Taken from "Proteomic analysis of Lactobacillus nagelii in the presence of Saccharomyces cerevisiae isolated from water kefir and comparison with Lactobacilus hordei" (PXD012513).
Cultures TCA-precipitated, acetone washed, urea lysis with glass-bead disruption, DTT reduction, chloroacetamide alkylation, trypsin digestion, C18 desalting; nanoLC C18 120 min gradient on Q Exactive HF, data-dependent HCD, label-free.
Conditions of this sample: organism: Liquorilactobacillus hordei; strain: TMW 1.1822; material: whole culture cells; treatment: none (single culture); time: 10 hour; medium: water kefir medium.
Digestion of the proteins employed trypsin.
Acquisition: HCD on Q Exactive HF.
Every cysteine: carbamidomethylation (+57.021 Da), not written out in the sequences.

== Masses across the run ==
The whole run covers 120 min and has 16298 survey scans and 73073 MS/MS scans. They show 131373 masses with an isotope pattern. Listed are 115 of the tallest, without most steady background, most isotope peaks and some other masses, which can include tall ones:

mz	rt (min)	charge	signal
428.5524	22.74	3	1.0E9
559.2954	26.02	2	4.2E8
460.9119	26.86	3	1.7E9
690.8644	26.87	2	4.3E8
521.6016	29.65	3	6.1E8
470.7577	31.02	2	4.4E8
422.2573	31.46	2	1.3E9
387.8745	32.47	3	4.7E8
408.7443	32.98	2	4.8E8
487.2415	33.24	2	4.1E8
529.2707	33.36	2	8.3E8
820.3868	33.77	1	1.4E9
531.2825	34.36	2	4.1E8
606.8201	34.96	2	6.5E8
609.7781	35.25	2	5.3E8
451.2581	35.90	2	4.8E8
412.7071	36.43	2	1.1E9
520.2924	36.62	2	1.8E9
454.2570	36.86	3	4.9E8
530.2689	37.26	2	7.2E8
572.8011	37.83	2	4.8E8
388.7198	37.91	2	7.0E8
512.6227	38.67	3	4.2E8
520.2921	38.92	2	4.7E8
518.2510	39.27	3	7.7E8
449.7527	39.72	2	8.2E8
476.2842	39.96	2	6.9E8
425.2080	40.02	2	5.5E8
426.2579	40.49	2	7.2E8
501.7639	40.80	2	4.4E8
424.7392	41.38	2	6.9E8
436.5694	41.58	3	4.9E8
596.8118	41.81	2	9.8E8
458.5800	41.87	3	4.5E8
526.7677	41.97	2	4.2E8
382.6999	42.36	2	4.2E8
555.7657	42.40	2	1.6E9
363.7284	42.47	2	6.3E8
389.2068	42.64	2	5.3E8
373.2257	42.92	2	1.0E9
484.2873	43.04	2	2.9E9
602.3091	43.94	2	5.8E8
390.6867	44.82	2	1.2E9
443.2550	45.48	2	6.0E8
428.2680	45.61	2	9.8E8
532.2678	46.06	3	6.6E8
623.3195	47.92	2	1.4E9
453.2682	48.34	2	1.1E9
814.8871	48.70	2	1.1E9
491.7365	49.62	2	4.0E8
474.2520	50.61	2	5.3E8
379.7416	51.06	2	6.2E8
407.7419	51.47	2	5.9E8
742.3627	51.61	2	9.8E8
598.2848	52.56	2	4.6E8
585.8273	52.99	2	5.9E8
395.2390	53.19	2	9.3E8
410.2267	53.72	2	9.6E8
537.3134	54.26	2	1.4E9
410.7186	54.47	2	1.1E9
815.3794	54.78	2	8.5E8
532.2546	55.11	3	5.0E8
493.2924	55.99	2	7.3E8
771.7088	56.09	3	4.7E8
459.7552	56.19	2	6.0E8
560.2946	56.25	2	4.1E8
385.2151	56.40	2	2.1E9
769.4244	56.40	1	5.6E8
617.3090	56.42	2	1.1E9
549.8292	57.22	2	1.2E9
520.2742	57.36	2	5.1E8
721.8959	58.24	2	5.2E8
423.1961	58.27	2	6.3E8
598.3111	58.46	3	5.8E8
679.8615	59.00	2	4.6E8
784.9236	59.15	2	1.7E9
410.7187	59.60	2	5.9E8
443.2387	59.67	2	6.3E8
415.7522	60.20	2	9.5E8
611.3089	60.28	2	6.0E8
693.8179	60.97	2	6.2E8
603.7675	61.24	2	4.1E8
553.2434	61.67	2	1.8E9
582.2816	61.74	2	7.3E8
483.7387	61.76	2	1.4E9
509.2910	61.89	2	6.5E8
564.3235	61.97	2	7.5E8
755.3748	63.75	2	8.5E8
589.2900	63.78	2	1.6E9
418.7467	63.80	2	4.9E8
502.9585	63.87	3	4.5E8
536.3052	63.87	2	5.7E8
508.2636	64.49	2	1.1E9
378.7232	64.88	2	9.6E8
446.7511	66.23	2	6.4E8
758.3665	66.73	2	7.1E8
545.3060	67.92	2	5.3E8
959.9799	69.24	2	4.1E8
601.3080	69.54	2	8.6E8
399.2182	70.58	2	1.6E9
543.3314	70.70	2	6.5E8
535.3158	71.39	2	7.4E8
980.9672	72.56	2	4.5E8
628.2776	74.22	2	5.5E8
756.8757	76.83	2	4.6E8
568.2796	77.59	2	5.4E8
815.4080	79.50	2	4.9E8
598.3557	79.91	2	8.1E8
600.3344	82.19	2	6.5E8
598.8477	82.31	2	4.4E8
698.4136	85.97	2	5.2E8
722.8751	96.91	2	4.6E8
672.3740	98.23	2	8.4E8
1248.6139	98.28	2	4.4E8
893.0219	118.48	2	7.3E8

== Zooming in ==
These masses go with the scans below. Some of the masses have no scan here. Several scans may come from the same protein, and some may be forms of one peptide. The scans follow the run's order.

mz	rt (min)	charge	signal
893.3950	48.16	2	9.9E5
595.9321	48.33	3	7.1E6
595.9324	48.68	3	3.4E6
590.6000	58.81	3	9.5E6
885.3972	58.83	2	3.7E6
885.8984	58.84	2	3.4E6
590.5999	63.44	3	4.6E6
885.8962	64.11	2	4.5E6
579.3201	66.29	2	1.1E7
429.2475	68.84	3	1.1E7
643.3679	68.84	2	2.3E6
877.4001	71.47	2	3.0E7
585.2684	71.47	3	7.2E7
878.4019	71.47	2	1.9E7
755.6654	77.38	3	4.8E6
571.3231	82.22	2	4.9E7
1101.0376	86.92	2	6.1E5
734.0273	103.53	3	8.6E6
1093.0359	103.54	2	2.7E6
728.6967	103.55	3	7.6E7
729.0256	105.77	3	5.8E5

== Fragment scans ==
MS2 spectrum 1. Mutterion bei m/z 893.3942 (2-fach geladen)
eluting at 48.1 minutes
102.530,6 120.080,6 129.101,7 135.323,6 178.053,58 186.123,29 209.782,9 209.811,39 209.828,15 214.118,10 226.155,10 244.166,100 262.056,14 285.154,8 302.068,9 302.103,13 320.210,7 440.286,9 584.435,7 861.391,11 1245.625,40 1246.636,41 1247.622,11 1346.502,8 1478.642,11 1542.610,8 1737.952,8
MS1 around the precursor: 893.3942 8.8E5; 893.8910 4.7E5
Shortlist:
1. GTFTM[+15.9949]TM[+15.9949]DHYEPVPK - 0.60
2. another sequence or form - 0.40
Interpreted peaks: 120.080 is immonium F, 129.101 is y(1)-H2O, 226.155 is y(2)-H2O, 244.166 is y(2), 440.286 is y(4), 861.391 is precursor-CH4SO++, 1346.502 is b(11), 1542.610 is b(13)

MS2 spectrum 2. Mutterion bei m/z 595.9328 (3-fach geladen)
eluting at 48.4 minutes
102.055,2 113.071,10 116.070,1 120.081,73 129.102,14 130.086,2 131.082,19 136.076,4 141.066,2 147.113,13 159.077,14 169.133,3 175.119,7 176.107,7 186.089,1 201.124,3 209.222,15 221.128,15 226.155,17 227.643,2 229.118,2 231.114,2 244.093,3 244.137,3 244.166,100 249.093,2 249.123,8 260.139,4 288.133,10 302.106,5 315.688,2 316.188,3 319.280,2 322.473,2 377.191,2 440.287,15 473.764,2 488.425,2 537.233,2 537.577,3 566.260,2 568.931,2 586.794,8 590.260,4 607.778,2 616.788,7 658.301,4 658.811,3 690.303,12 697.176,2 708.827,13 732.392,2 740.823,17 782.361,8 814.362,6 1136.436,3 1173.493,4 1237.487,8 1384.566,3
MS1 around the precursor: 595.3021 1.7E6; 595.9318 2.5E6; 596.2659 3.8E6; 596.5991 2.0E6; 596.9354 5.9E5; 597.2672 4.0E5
Shortlist:
1. GTFTM[+15.9949]TM[+15.9949]DHYEPVPK - 0.99
Interpreted peaks: 102.055 is immonium E, 120.081 is immonium F, 129.102 is y(1)-H2O, 130.086 is y(1)-NH3, 131.082 is a(2), 136.076 is immonium Y, 141.066 is b(2)-H2O, 147.113 is y(1), 159.077 is b(2), 221.128 is internal-TF-CO, 226.155 is y(2)-H2O, 231.114 is internal-TF-H2O, 244.166 is y(2), 249.093 is internal-TM[+15.9949], 249.123 is internal-TF, 288.133 is b(3)-H2O, 440.287 is y(4), 566.260 is y(9)++, 590.260 is precursor-NH3+++, 607.778 is y(10)-H2O++, 616.788 is y(10)++, 658.301 is y(11)-CH4SO++, 690.303 is y(11)++, 708.827 is y(12)-CH4SO++, 732.392 is y(6), 740.823 is y(12)++, 782.361 is y(13)-CH4SO++, 814.362 is y(13)++

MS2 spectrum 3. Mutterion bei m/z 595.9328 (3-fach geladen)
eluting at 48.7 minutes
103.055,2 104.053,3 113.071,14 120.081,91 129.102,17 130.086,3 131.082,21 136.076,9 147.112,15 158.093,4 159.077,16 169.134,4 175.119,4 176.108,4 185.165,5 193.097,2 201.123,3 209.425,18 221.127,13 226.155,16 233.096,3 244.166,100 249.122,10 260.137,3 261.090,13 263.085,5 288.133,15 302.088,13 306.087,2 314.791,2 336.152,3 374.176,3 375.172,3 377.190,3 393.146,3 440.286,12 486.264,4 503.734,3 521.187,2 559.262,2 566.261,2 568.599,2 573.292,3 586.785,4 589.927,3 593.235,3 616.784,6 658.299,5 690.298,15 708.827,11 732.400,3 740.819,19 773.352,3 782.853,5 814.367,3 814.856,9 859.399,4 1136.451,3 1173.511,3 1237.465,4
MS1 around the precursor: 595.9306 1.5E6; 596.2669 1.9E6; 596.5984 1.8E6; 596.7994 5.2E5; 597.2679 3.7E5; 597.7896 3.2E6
Same precursor as scan 2 and at about the same time. The peaks in common include scan 2's y(2), y(4), y(6), y(9)++, y(10)++, y(11)++, y(12)++ and y(13)++.
Shortlist:
1. GTFTM[+15.9949]TM[+15.9949]DHYEPVPK - 0.99
Interpreted peaks: 104.053 is immonium M, 120.081 is immonium F, 129.102 is y(1)-H2O, 130.086 is y(1)-NH3, 131.082 is a(2), 136.076 is immonium Y, 147.112 is y(1), 159.077 is b(2), 221.127 is internal-TF-CO, 226.155 is y(2)-H2O, 244.166 is y(2), 249.122 is internal-TF, 288.133 is b(3)-H2O, 440.286 is y(4), 566.261 is y(9)++, 589.927 is precursor-H2O+++, 616.784 is y(10)++, 658.299 is y(11)-CH4SO++, 690.298 is y(11)++, 708.827 is y(12)-CH4SO++, 732.400 is y(6), 740.819 is y(12)++, 814.367 is y(13)++

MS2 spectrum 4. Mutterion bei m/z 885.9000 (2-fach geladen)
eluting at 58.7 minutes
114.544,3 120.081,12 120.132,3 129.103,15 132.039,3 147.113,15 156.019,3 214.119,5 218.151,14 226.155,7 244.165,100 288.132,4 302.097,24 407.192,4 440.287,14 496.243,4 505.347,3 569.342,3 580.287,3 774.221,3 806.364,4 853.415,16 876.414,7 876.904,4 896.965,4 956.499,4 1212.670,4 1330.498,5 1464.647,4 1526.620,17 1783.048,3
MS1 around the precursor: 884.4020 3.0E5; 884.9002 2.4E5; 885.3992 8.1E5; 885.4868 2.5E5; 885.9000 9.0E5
Shortlist:
1. GTFTMTM[+15.9949]DHYEPVPK isolated at M+1 - 0.60
2. GTFTM[+15.9949]TMDHYEPVPK isolated at M+1 - 0.30
Interpreted peaks (best match): 120.081 is immonium F, 129.103 is y(1)-H2O, 147.113 is y(1), 226.155 is y(2)-H2O, 244.165 is y(2), 288.132 is b(3)-H2O, 407.192 is b(4), 440.287 is y(4), 806.364 is y(13)++, 1330.498 is b(11), 1464.647 is y(12), 1526.620 is b(13)

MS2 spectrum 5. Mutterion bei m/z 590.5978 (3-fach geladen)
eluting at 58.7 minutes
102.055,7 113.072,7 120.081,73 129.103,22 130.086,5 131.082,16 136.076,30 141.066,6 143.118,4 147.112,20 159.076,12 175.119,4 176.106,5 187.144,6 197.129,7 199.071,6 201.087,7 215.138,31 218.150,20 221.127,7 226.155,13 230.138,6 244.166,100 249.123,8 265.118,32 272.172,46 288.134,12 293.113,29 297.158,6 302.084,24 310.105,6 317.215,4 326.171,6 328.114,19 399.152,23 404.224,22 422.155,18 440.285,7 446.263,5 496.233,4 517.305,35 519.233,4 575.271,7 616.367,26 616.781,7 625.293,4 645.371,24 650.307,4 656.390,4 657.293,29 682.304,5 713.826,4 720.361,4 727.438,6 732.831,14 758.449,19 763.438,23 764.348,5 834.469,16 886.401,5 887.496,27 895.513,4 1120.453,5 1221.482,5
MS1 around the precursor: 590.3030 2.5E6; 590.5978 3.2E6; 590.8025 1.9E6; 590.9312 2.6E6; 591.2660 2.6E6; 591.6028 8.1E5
Relative to scan 2, this peptide measures about 16.01 Da lighter. Shared peaks include that scan's b(2), y(1), y(2), y(4) and y(10)++. Shifted by that mass, divided by the ion's charge: that scan's y(11)++ to 682.304, y(12)++ to 732.831.
Shortlist:
1. GTFTMTM[+15.9949]DHYEPVPK - 0.95
Interpreted peaks: 102.055 is immonium E, 120.081 is immonium F, 129.103 is y(1)-H2O, 130.086 is y(1)-NH3, 131.082 is a(2), 136.076 is immonium Y, 141.066 is b(2)-H2O, 147.112 is y(1), 159.076 is b(2), 226.155 is y(2)-H2O, 244.166 is y(2), 288.134 is b(3)-H2O, 326.171 is internal-EPV, 440.285 is y(4), 616.781 is y(10)++, 650.307 is y(11)-CH4SO++, 682.304 is y(11)++, 732.831 is y(12)++

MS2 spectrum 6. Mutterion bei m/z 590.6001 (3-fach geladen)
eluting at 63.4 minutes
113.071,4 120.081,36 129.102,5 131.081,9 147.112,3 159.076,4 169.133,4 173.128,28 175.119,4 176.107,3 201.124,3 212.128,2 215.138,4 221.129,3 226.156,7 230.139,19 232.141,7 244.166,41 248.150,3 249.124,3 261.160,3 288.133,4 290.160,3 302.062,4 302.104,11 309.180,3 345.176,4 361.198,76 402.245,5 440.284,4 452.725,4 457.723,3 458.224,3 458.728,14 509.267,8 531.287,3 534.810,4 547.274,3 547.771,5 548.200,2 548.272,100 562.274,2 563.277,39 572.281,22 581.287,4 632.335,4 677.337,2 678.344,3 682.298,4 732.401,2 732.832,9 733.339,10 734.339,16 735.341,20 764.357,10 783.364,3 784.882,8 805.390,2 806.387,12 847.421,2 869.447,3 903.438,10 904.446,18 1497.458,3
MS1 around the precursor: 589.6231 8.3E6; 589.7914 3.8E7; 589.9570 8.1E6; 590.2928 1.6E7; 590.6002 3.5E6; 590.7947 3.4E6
Shortlist:
1. GTFTM[+15.9949]TMDHYEPVPK - 0.50
2. GTFTMTM[+15.9949]DHYEPVPK - 0.50
Interpreted peaks (best match): 120.081 is immonium F, 129.102 is y(1)-H2O, 131.081 is a(2), 147.112 is y(1), 159.076 is b(2), 226.156 is y(2)-H2O, 244.166 is y(2), 288.133 is b(3)-H2O, 440.284 is y(4), 682.298 is y(11)++, 732.401 is y(6), 732.832 is y(12)++, 733.339 is y(12)++ isotope, 869.447 is y(7)

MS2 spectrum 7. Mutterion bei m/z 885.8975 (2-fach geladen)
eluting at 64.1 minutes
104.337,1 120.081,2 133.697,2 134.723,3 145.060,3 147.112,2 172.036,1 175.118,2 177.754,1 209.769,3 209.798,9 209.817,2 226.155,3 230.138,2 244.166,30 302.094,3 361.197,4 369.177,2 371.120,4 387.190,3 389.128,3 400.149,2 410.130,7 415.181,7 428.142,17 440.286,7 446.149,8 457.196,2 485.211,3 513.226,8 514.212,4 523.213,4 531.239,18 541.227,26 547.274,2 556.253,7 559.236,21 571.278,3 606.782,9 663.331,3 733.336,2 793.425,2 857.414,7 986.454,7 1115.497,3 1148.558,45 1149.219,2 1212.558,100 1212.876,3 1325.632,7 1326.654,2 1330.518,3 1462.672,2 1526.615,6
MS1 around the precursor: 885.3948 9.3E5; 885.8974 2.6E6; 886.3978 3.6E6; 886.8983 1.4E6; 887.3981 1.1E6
Shortlist:
1. GTFTM[+15.9949]TMDHYEPVPK isolated at M+1 - 0.35
2. another sequence or form - 0.65
Interpreted peaks: 120.081 is immonium F, 147.112 is y(1), 226.155 is y(2)-H2O, 244.166 is y(2), 440.286 is y(4), 1115.497 is y(9), 1330.518 is b(11), 1526.615 is b(13)

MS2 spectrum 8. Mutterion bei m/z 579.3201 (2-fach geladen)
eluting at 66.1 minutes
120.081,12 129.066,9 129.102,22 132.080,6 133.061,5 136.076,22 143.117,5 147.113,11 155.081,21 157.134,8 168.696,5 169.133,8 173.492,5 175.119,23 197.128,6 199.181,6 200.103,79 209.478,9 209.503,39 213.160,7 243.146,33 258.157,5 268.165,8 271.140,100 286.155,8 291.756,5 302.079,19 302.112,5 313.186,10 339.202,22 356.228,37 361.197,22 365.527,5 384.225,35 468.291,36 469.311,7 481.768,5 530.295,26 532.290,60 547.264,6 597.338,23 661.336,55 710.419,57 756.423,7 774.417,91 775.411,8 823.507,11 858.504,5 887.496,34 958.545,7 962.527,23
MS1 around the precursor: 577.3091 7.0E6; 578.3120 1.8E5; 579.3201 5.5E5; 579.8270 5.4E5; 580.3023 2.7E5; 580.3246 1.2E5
Shortlist:
1. AGAAILEPIM[+15.9949]R - 0.99
Interpreted peaks: 129.066 is b(2), 175.119 is y(1), 200.103 is b(3), 243.146 is a(4), 258.157 is y(2)-CH4SO, 271.140 is b(4), 313.186 is internal-GAAI, 356.228 is a(5), 384.225 is b(5), 468.291 is y(4)-CH4SO, 532.290 is y(4), 597.338 is y(5)-CH4SO, 661.336 is y(5), 710.419 is y(6)-CH4SO, 774.417 is y(6), 823.507 is y(7)-CH4SO, 887.496 is y(7), 958.545 is y(8)

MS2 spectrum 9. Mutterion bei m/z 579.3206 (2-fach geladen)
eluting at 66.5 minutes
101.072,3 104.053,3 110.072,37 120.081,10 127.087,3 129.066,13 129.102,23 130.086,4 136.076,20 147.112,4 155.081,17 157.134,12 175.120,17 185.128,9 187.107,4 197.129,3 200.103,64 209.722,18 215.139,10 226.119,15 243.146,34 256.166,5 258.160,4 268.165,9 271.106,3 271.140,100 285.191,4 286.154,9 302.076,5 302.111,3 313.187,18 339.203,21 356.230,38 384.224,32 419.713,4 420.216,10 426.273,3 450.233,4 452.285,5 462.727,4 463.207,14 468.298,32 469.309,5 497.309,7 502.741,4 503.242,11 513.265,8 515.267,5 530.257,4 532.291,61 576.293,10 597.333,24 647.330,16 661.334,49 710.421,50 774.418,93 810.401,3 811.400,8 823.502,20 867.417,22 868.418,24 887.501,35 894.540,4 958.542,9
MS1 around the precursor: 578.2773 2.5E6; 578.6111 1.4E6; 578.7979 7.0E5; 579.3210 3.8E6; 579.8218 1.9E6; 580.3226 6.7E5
The same precursor as scan 8 and at about the same time. The peaks in common include that scan's b(4), b(5), y(1), y(4), y(5), y(6), y(7) and y(8).
Shortlist:
1. AGAAILEPIM[+15.9949]R - 0.99
Interpreted peaks: 101.072 is a(2), 104.053 is immonium M, 129.066 is b(2), 157.134 is internal-AI-CO, 175.120 is y(1), 185.128 is internal-AI, 200.103 is b(3), 243.146 is a(4), 256.166 is internal-AAI, 271.140 is b(4), 313.187 is internal-GAAI, 356.230 is a(5), 384.224 is b(5), 497.309 is b(6), 515.267 is y(4)-NH3, 532.291 is y(4), 597.333 is y(5)-CH4SO, 661.334 is y(5), 710.421 is y(6)-CH4SO, 774.418 is y(6), 823.502 is y(7)-CH4SO, 887.501 is y(7), 894.540 is y(8)-CH4SO, 958.542 is y(8)

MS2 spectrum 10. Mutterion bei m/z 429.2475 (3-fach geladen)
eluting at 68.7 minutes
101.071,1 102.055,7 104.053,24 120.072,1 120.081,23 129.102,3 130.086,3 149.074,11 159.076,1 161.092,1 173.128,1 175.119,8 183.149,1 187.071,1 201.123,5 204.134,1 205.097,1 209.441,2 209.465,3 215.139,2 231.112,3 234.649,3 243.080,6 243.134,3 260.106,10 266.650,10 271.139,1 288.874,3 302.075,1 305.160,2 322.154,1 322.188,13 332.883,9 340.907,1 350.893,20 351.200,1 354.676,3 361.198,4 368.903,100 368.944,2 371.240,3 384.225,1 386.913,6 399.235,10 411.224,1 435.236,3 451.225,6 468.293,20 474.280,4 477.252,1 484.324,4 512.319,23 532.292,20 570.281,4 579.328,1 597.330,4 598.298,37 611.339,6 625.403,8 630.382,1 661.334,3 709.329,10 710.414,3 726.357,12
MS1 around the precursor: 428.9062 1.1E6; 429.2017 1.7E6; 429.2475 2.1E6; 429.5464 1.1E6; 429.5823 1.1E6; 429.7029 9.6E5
Against scan 9, the neutral mass is about 128.09 Da heavier. The peaks in common include that scan's y(1), y(4) and y(5). Shifted by that mass: that scan's b(4) to 399.235 (b(5) here), b(5) to 512.319 (b(6) here), b(6) to 625.403 (b(7) here).
Shortlist:
1. KAGAAILEPIM[+15.9949]R - 0.99
Interpreted peaks: 102.055 is immonium E, 104.053 is immonium M, 120.081 is b(3)-H2O++, 175.119 is y(1), 234.649 is y(4)-CH4SO++, 266.650 is y(4)++, 271.139 is internal-AGAA, 322.154 is y(2), 371.240 is a(5), 399.235 is b(5), 435.236 is y(3), 468.293 is y(4)-CH4SO, 474.280 is b(10)-NH3++, 484.324 is a(6), 512.319 is b(6), 532.292 is y(4), 625.403 is b(7), 661.334 is y(5)

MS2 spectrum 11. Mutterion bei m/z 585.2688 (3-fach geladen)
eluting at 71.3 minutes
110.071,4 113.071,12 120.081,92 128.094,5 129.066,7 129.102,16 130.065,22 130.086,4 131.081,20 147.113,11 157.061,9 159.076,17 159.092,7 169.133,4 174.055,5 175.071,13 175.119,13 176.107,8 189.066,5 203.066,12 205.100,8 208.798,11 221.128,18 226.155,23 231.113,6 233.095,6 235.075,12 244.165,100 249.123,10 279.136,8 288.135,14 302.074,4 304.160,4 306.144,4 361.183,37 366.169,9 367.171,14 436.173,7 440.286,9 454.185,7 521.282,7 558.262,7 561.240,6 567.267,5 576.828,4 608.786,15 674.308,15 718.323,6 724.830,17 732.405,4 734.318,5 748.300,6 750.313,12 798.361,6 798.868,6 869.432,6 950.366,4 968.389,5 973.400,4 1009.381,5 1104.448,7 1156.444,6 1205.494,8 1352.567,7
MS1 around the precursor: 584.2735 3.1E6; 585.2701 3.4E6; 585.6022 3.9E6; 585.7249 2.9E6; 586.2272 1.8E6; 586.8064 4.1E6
Relative to scan 5, the neutral mass is about 15.99 Da lighter. Recurring here: that scan's b(2), y(1), y(2) and y(4). Moved by the same mass, divided by the ion's charge: that scan's y(10)++ to 608.786, y(11)++ to 674.308, y(12)++ to 724.830.
Shortlist:
1. GTFTMTMDHYEPVPK - 0.99
Interpreted peaks: 110.071 is immonium H, 120.081 is immonium F, 129.102 is y(1)-H2O, 130.086 is y(1)-NH3, 131.081 is a(2), 147.113 is y(1), 159.076 is b(2), 205.100 is internal-TM-CO, 221.128 is internal-TF-CO, 226.155 is y(2)-H2O, 231.113 is internal-TF-H2O, 233.095 is internal-TM, 244.165 is y(2), 249.123 is internal-TF, 288.135 is b(3)-H2O, 306.144 is b(3), 440.286 is y(4), 558.262 is y(9)++, 608.786 is y(10)++, 674.308 is y(11)++, 724.830 is y(12)++, 798.361 is y(13)++, 798.868 is y(13)++ isotope

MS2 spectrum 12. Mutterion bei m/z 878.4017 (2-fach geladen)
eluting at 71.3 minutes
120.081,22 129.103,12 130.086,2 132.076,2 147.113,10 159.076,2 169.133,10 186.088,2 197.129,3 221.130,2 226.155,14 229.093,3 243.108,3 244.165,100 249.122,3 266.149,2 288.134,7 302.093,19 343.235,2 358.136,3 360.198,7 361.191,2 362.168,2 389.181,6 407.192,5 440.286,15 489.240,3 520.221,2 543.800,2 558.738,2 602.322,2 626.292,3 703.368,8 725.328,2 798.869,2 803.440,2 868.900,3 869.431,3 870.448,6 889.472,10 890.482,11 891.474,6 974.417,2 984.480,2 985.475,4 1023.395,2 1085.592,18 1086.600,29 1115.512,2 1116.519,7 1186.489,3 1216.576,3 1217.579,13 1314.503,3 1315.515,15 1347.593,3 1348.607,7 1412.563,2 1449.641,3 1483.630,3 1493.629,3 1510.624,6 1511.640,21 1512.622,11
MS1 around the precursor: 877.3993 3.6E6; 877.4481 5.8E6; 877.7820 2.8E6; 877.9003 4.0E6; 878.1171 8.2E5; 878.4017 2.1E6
Shortlist:
1. GTFTMTMDHYEPVPK isolated at M+2 - 0.99
Interpreted peaks: 120.081 is immonium F, 129.103 is y(1)-H2O, 130.086 is y(1)-NH3, 147.113 is y(1), 159.076 is b(2), 169.133 is internal-PV-CO, 197.129 is internal-PV, 221.130 is internal-TF-CO, 226.155 is y(2)-H2O, 244.165 is y(2), 249.122 is internal-TF, 288.134 is b(3)-H2O, 343.235 is y(3), 389.181 is b(4)-H2O, 407.192 is b(4), 440.286 is y(4), 520.221 is b(5)-H2O, 868.900 is precursor-NH3++, 984.480 is y(8), 1115.512 is y(9), 1116.519 is y(9) isotope, 1216.576 is y(10), 1217.579 is y(10) isotope, 1314.503 is b(11), 1315.515 is b(11) isotope, 1347.593 is y(11), 1348.607 is y(11) isotope, 1510.624 is b(13), 1511.640 is b(13) isotope

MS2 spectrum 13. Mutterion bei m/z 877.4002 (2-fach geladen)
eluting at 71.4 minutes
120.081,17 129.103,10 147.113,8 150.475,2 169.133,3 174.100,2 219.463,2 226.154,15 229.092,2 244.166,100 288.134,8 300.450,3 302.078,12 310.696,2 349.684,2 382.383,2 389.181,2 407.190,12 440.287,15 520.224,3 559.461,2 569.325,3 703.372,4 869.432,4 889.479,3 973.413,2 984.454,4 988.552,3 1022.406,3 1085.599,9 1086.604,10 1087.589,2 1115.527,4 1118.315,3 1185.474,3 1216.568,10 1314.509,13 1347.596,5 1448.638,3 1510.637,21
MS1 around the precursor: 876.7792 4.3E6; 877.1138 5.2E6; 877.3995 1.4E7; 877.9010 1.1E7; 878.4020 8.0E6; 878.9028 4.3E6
The same neutral mass as scan 11, in a different charge state and at about the same time. The peaks in common include scan 11's y(1), y(2) and y(4).
Shortlist:
1. GTFTMTMDHYEPVPK - 0.99
Interpreted peaks: 120.081 is immonium F, 129.103 is y(1)-H2O, 147.113 is y(1), 226.154 is y(2)-H2O, 244.166 is y(2), 288.134 is b(3)-H2O, 389.181 is b(4)-H2O, 407.190 is b(4), 440.287 is y(4), 520.224 is b(5)-H2O, 569.325 is y(5), 1022.406 is b(9), 1115.527 is y(9), 1185.474 is b(10), 1216.568 is y(10), 1314.509 is b(11), 1347.596 is y(11), 1448.638 is y(12), 1510.637 is b(13)

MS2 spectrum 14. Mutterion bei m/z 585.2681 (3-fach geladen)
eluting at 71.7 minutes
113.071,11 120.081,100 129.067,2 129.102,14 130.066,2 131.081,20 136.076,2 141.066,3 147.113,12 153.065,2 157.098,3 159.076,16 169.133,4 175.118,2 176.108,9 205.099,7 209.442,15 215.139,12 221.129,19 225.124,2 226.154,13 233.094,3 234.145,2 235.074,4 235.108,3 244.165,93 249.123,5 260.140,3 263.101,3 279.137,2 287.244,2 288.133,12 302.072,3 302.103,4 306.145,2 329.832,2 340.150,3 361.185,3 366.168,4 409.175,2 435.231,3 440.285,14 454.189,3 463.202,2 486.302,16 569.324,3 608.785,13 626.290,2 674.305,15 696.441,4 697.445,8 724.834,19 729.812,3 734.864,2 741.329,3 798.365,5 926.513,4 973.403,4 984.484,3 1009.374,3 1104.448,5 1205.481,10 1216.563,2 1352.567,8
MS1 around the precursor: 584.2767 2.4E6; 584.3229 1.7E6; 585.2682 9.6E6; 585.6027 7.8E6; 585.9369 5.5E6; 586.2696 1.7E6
The same precursor as scan 11 and at about the same time. The peaks in common include that scan's b(3), y(1), y(2), y(4), y(10)++, y(11)++, y(12)++ and y(13)++.
Shortlist:
1. GTFTMTMDHYEPVPK - 0.99
Interpreted peaks: 120.081 is immonium F, 129.102 is y(1)-H2O, 131.081 is a(2), 136.076 is immonium Y, 141.066 is b(2)-H2O, 147.113 is y(1), 159.076 is b(2), 205.099 is internal-TM-CO, 221.129 is internal-TF-CO, 226.154 is y(2)-H2O, 233.094 is internal-TM, 244.165 is y(2), 249.123 is internal-TF, 288.133 is b(3)-H2O, 306.145 is b(3), 435.231 is y(7)++, 440.285 is y(4), 569.324 is y(5), 608.785 is y(10)++, 674.305 is y(11)++, 724.834 is y(12)++, 798.365 is y(13)++, 984.484 is y(8), 1216.563 is y(10)

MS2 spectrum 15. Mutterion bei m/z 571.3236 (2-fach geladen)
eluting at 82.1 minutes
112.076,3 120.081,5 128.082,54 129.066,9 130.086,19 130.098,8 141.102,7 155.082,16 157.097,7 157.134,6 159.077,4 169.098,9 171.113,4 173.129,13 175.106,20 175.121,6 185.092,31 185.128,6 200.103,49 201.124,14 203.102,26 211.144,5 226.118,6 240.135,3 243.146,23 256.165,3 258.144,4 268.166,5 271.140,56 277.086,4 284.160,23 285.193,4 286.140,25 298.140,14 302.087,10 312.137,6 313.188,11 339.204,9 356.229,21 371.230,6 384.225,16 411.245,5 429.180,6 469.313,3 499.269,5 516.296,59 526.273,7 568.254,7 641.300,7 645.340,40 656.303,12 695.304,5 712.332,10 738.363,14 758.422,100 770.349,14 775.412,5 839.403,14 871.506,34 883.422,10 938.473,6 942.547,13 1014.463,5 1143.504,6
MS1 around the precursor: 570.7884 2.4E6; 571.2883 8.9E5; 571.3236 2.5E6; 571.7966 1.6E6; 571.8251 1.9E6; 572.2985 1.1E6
Against scan 8, this peptide measures about 15.99 Da lighter. The peaks in common include scan 8's b(2), b(3), b(4), b(5) and y(1). Shifted by that mass: scan 8's y(4) to 516.296, y(5) to 645.340, y(6) to 758.422, y(7) to 871.506, y(8) to 942.547.
Shortlist:
1. AGAAILEPIMR - 0.99
Interpreted peaks: 129.066 is b(2), 157.134 is internal-AI-CO, 175.121 is y(1), 185.128 is internal-AI, 200.103 is b(3), 211.144 is internal-PI, 243.146 is a(4), 256.165 is internal-AAI, 271.140 is b(4), 313.188 is internal-GAAI, 356.229 is a(5), 384.225 is b(5), 499.269 is y(4)-NH3, 516.296 is y(4), 645.340 is y(5), 758.422 is y(6), 871.506 is y(7), 942.547 is y(8)
Probable second peptide in the scan: IGDIPAEMIEDDVHR (3+, m/z 570.61): 171.113 is b(2), 286.140 is b(3), 411.245 is y(3), 526.273 is y(4), 641.300 is y(5), 883.422 is y(7), 1014.463 is y(8), 1143.504 is y(9)

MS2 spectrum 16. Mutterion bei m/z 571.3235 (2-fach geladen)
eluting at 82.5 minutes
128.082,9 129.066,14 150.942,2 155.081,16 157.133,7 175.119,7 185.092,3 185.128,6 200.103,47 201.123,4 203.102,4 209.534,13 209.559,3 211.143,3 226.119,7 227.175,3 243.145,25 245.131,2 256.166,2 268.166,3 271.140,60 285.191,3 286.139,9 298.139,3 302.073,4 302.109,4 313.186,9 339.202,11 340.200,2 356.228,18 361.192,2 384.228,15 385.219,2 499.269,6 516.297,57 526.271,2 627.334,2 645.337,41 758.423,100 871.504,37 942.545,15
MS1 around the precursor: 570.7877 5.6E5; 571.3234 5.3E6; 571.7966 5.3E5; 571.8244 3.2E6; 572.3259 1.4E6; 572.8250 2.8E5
The same precursor as scan 15 and at about the same time. Recurring here: scan 15's b(4), b(5), y(1), y(4), y(5), y(6), y(7) and y(8).
Shortlist:
1. AGAAILEPIMR - 0.99
Interpreted peaks: 129.066 is b(2), 157.133 is internal-AI-CO, 175.119 is y(1), 185.128 is internal-AI, 200.103 is b(3), 211.143 is internal-PI, 227.175 is internal-IL, 243.145 is a(4), 245.131 is internal-IM, 256.166 is internal-AAI, 271.140 is b(4), 313.186 is internal-GAAI, 356.228 is a(5), 384.228 is b(5), 499.269 is y(4)-NH3, 516.297 is y(4), 627.334 is y(5)-H2O, 645.337 is y(5), 758.423 is y(6), 871.504 is y(7), 942.545 is y(8)

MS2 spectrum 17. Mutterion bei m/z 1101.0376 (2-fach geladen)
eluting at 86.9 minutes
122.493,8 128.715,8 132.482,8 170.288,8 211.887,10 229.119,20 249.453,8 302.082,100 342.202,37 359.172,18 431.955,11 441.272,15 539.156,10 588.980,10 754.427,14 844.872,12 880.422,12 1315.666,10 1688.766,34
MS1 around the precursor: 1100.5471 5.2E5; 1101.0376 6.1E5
Shortlist:
1. VEIVAPEDYLGDVM[+15.9949]GHVNAR isolated at M+1 - 0.60
2. another sequence or form - 0.40
Interpreted peaks: 229.119 is b(2), 342.202 is b(3), 441.272 is b(4), 880.422 is y(16)++, 1688.766 is y(15)

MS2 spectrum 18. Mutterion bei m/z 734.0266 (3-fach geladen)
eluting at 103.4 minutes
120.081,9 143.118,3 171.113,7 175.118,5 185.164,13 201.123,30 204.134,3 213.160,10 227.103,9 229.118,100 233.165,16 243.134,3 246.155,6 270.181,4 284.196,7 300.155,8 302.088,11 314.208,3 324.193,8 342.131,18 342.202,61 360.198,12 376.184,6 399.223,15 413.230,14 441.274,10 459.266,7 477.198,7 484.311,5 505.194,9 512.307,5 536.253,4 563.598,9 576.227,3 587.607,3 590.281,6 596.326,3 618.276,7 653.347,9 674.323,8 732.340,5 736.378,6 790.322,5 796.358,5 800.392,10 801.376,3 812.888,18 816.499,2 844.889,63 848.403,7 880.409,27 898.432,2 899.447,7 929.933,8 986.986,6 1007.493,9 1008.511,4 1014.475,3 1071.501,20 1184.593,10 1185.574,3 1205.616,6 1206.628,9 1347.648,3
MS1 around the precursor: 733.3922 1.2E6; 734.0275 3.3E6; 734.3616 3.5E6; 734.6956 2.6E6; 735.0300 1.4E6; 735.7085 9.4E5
Shortlist:
1. VEIVAPEDYLGDVM[+15.9949]GHVNAR - 0.99
Interpreted peaks: 143.118 is internal-VA-CO, 171.113 is internal-VA, 175.118 is y(1), 185.164 is internal-IV-CO, 201.123 is a(2), 213.160 is internal-IV, 227.103 is internal-PE, 229.118 is b(2), 243.134 is internal-EI, 246.155 is y(2), 284.196 is internal-IVA, 314.208 is a(3), 324.193 is b(3)-H2O, 342.131 is internal-PED, 342.202 is b(3), 360.198 is y(3), 441.274 is b(4), 459.266 is y(4), 484.311 is a(5), 505.194 is internal-PEDY, 512.307 is b(5), 536.253 is y(10)++, 596.326 is y(5), 618.276 is internal-PEDYL, 653.347 is y(6), 674.323 is y(12)++, 796.358 is y(14)++, 800.392 is y(7), 812.888 is y(15)-CH4SO++, 844.889 is y(15)++, 848.403 is y(16)-CH4SO++, 880.409 is y(16)++, 899.447 is y(8), 929.933 is y(17)++, 1014.475 is y(9), 1071.501 is y(10), 1184.593 is y(11), 1347.648 is y(12)

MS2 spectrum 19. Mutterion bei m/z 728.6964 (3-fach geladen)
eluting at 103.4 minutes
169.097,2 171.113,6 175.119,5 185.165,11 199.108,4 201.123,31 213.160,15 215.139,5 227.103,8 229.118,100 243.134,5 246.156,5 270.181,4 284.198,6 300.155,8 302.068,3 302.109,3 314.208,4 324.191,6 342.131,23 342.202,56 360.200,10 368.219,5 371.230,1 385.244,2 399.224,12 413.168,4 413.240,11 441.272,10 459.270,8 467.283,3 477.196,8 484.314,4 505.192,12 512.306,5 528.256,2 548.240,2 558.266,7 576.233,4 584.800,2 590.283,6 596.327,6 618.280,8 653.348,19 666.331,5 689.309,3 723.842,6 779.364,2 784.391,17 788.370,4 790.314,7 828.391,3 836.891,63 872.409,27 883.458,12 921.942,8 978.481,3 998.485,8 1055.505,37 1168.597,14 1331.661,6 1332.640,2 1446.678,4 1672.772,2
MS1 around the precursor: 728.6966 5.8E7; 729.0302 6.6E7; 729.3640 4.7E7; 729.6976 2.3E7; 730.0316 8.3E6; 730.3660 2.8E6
Against scan 18, this peptide measures about 15.99 Da lighter. Recurring here: that scan's b(4), b(5), y(1), y(2), y(3), y(4), y(5) and y(6). Shifted by that mass, divided by the ion's charge: scan 18's y(7) to 784.391, y(8) to 883.458, y(9) to 998.485, y(10) to 1055.505, y(10)++ to 528.256.
Shortlist:
1. VEIVAPEDYLGDVMGHVNAR - 0.99
Interpreted peaks: 169.097 is internal-AP, 171.113 is internal-VA, 175.119 is y(1), 185.165 is internal-IV-CO, 199.108 is internal-PE-CO, 201.123 is a(2), 213.160 is internal-IV, 215.139 is internal-EI-CO, 227.103 is internal-PE, 229.118 is b(2), 243.134 is internal-EI, 246.156 is y(2), 284.198 is internal-IVA, 314.208 is a(3), 324.191 is b(3)-H2O, 342.131 is internal-PED, 342.202 is b(3), 360.200 is y(3), 413.168 is internal-APED, 413.240 is internal-EIVA, 441.272 is b(4), 459.270 is y(4), 484.314 is a(5), 505.192 is internal-PEDY, 512.306 is b(5), 528.256 is y(10)++, 584.800 is y(11)++, 596.327 is y(5), 618.280 is internal-PEDYL, 653.348 is y(6), 666.331 is y(12)++, 723.842 is y(13)++, 779.364 is y(14)-H2O++, 784.391 is y(7), 788.370 is y(14)++, 836.891 is y(15)++, 872.409 is y(16)++, 883.458 is y(8), 921.942 is y(17)++, 978.481 is y(18)++, 998.485 is y(9), 1055.505 is y(10), 1168.597 is y(11), 1331.661 is y(12), 1446.678 is y(13), 1672.772 is y(15)

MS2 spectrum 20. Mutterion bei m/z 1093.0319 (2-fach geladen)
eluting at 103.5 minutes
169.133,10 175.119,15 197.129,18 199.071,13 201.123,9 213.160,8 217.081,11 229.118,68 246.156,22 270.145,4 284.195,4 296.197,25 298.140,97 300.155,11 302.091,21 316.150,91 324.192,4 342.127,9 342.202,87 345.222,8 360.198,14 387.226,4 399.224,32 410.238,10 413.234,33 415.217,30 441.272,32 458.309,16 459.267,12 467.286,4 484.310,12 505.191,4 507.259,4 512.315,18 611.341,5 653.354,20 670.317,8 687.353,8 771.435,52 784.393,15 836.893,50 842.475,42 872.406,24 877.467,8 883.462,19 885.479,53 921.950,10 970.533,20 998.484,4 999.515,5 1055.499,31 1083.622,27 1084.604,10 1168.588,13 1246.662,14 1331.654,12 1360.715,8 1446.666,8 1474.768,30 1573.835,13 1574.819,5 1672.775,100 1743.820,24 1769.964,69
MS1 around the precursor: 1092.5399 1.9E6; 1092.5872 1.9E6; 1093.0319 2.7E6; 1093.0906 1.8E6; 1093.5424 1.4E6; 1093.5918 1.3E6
Shortlist:
1. VEIVAPEDYLGDVMGHVNAR isolated at M+1 - 0.90
Interpreted peaks: 175.119 is y(1), 201.123 is a(2), 213.160 is internal-IV, 229.118 is b(2), 246.156 is y(2), 284.195 is internal-IVA, 298.140 is internal-APE, 324.192 is b(3)-H2O, 342.127 is internal-PED, 342.202 is b(3), 360.198 is y(3), 441.272 is b(4), 459.267 is y(4), 484.310 is a(5), 505.191 is internal-PEDY, 512.315 is b(5), 653.354 is y(6), 784.393 is y(7), 836.893 is y(15)++, 872.406 is y(16)++, 883.462 is y(8), 921.950 is y(17)++, 998.484 is y(9), 1055.499 is y(10), 1168.588 is y(11), 1331.654 is y(12), 1446.666 is y(13), 1672.775 is y(15), 1743.820 is y(16)

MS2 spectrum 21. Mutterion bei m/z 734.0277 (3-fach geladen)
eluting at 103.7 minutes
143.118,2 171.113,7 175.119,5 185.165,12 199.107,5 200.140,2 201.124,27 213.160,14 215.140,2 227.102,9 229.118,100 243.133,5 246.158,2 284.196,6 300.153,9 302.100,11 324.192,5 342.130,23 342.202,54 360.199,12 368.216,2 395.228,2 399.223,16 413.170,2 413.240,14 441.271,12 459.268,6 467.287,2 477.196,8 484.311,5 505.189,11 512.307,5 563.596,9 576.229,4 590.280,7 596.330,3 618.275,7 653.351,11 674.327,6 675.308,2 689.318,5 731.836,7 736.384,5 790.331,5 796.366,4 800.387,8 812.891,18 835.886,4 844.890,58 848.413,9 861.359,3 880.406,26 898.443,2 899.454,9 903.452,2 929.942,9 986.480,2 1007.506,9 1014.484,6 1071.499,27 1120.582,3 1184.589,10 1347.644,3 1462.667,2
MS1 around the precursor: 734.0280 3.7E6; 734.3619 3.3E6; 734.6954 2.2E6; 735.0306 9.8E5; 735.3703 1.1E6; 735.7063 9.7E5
The same precursor as scan 18 and at about the same time. Shared peaks include scan 18's y(10), y(11), y(12), y(12)++, y(14)++, y(15)++, y(16)++ and y(17)++.
Shortlist:
1. VEIVAPEDYLGDVM[+15.9949]GHVNAR - 0.99
Interpreted peaks: 143.118 is internal-VA-CO, 171.113 is internal-VA, 175.119 is y(1), 185.165 is internal-IV-CO, 199.107 is internal-PE-CO, 201.124 is a(2), 213.160 is internal-IV, 215.140 is internal-EI-CO, 227.102 is internal-PE, 229.118 is b(2), 243.133 is internal-EI, 246.158 is y(2), 284.196 is internal-IVA, 324.192 is b(3)-H2O, 342.130 is internal-PED, 342.202 is b(3), 360.199 is y(3), 413.170 is internal-APED, 413.240 is internal-EIVA, 441.271 is b(4), 459.268 is y(4), 484.311 is a(5), 512.307 is b(5), 596.330 is y(5), 618.275 is internal-PEDYL, 653.351 is y(6), 674.327 is y(12)++, 731.836 is y(13)++, 736.384 is y(7)-CH4SO, 796.366 is y(14)++, 800.387 is y(7), 812.891 is y(15)-CH4SO++, 835.886 is y(15)-H2O++, 844.890 is y(15)++, 848.413 is y(16)-CH4SO++, 880.406 is y(16)++, 899.454 is y(8), 929.942 is y(17)++, 986.480 is y(18)++, 1007.506 is y(10)-CH4SO, 1014.484 is y(9), 1071.499 is y(10), 1120.582 is y(11)-CH4SO, 1184.589 is y(11), 1347.644 is y(12), 1462.667 is y(13)

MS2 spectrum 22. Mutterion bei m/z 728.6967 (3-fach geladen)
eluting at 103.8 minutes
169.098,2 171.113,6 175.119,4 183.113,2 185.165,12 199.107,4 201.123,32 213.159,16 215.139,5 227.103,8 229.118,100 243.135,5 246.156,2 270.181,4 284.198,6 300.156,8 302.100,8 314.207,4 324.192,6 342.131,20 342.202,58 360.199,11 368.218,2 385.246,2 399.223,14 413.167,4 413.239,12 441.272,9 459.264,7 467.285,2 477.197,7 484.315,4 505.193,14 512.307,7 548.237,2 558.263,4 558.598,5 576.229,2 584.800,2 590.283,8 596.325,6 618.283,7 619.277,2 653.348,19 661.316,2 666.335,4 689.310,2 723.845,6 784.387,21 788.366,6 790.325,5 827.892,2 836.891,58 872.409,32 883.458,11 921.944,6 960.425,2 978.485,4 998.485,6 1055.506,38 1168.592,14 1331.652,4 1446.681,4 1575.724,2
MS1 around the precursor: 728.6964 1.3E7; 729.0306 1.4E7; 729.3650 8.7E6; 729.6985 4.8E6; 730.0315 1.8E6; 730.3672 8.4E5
The same precursor as scan 19 and at about the same time. Shared peaks include that scan's y(12)++, y(13), y(13)++, y(14)++, y(15)++, y(16)++, y(17)++ and y(18)++.
Shortlist:
1. VEIVAPEDYLGDVMGHVNAR - 0.99
Interpreted peaks: 169.098 is internal-AP, 171.113 is internal-VA, 175.119 is y(1), 185.165 is internal-IV-CO, 199.107 is internal-PE-CO, 201.123 is a(2), 213.159 is internal-IV, 215.139 is internal-EI-CO, 227.103 is internal-PE, 229.118 is b(2), 243.135 is internal-EI, 246.156 is y(2), 284.198 is internal-IVA, 314.207 is a(3), 324.192 is b(3)-H2O, 342.131 is internal-PED, 342.202 is b(3), 360.199 is y(3), 413.167 is internal-APED, 413.239 is internal-EIVA, 441.272 is b(4), 459.264 is y(4), 484.315 is a(5), 505.193 is internal-PEDY, 512.307 is b(5), 584.800 is y(11)++, 596.325 is y(5), 653.348 is y(6), 666.335 is y(12)++, 723.845 is y(13)++, 784.387 is y(7), 788.366 is y(14)++, 827.892 is y(15)-H2O++, 836.891 is y(15)++, 872.409 is y(16)++, 883.458 is y(8), 921.944 is y(17)++, 978.485 is y(18)++, 998.485 is y(9), 1055.506 is y(10), 1168.592 is y(11), 1331.652 is y(12), 1446.681 is y(13), 1575.724 is y(14)

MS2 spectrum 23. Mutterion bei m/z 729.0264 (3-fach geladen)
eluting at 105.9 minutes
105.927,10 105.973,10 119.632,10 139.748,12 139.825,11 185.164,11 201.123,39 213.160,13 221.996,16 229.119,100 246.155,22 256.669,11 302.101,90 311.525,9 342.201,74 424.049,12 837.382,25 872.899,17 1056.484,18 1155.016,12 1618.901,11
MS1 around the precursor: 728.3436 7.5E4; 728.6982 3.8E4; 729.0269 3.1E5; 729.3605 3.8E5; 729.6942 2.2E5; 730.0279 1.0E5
Compared with scan 22, this peptide measures about 0.99 Da heavier. The peaks in common include that scan's b(2), b(3) and y(2). Shifted by that mass, divided by the ion's charge: that scan's y(10) to 1056.484, y(15)++ to 837.382, y(16)++ to 872.899.
Shortlist:
1. VEIVAPEDYLGDVMGHVN[+0.9840]AR - 0.85
2. another sequence or form - 0.15
Interpreted peaks: 185.164 is internal-IV-CO, 201.123 is a(2), 213.160 is internal-IV, 229.119 is b(2), 246.155 is y(2), 342.201 is b(3), 837.382 is y(15)++, 872.899 is y(16)++, 1056.484 is y(10)

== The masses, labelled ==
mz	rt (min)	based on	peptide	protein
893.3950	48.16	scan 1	GTFTM[+15.9949]TM[+15.9949]DHYEPVPK (uncertain)	fusA, if the peptide is right
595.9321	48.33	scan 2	GTFTM[+15.9949]TM[+15.9949]DHYEPVPK	fusA
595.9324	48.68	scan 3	GTFTM[+15.9949]TM[+15.9949]DHYEPVPK	fusA
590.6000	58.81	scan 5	GTFTMTM[+15.9949]DHYEPVPK	fusA
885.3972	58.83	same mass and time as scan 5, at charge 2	GTFTMTM[+15.9949]DHYEPVPK	fusA
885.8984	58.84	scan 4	GTFTMTM[+15.9949]DHYEPVPK isolated at M+1 (site uncertain)	fusA
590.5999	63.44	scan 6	GTFTM[+15.9949]TMDHYEPVPK (site uncertain)	fusA
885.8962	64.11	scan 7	GTFTM[+15.9949]TMDHYEPVPK isolated at M+1 (only a guess)	fusA, if the peptide is right
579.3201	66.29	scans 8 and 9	AGAAILEPIM[+15.9949]R	fusA
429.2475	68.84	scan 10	KAGAAILEPIM[+15.9949]R	fusA
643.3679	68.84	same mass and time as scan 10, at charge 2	KAGAAILEPIM[+15.9949]R	fusA
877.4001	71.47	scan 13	GTFTMTMDHYEPVPK	fusA
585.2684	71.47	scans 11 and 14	GTFTMTMDHYEPVPK	fusA
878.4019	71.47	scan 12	GTFTMTMDHYEPVPK isolated at M+2	fusA
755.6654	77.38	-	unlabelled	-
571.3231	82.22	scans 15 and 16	AGAAILEPIMR	fusA
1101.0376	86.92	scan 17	VEIVAPEDYLGDVM[+15.9949]GHVNAR isolated at M+1 (uncertain)	fusA, if the peptide is right
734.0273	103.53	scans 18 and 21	VEIVAPEDYLGDVM[+15.9949]GHVNAR	fusA
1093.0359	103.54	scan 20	VEIVAPEDYLGDVMGHVNAR isolated at M+1	fusA
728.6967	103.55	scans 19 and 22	VEIVAPEDYLGDVMGHVNAR	fusA
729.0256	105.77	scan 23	VEIVAPEDYLGDVMGHVN[+0.9840]AR	fusA

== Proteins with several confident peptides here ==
- Scans 2, 3, 4, 5, 6, 8, 9, 10, 11, 12, 13, 14, 15, 16, 18, 19, 20, 21, 22 and 23: 4 peptides of Elongation factor G (fusA, A0A3Q8C8L0, Liquorilactobacillus hordei). These scans cover residues 597-628 and 668-682 of its 697 residues. Scans 1, 7 and 17 may belong here too.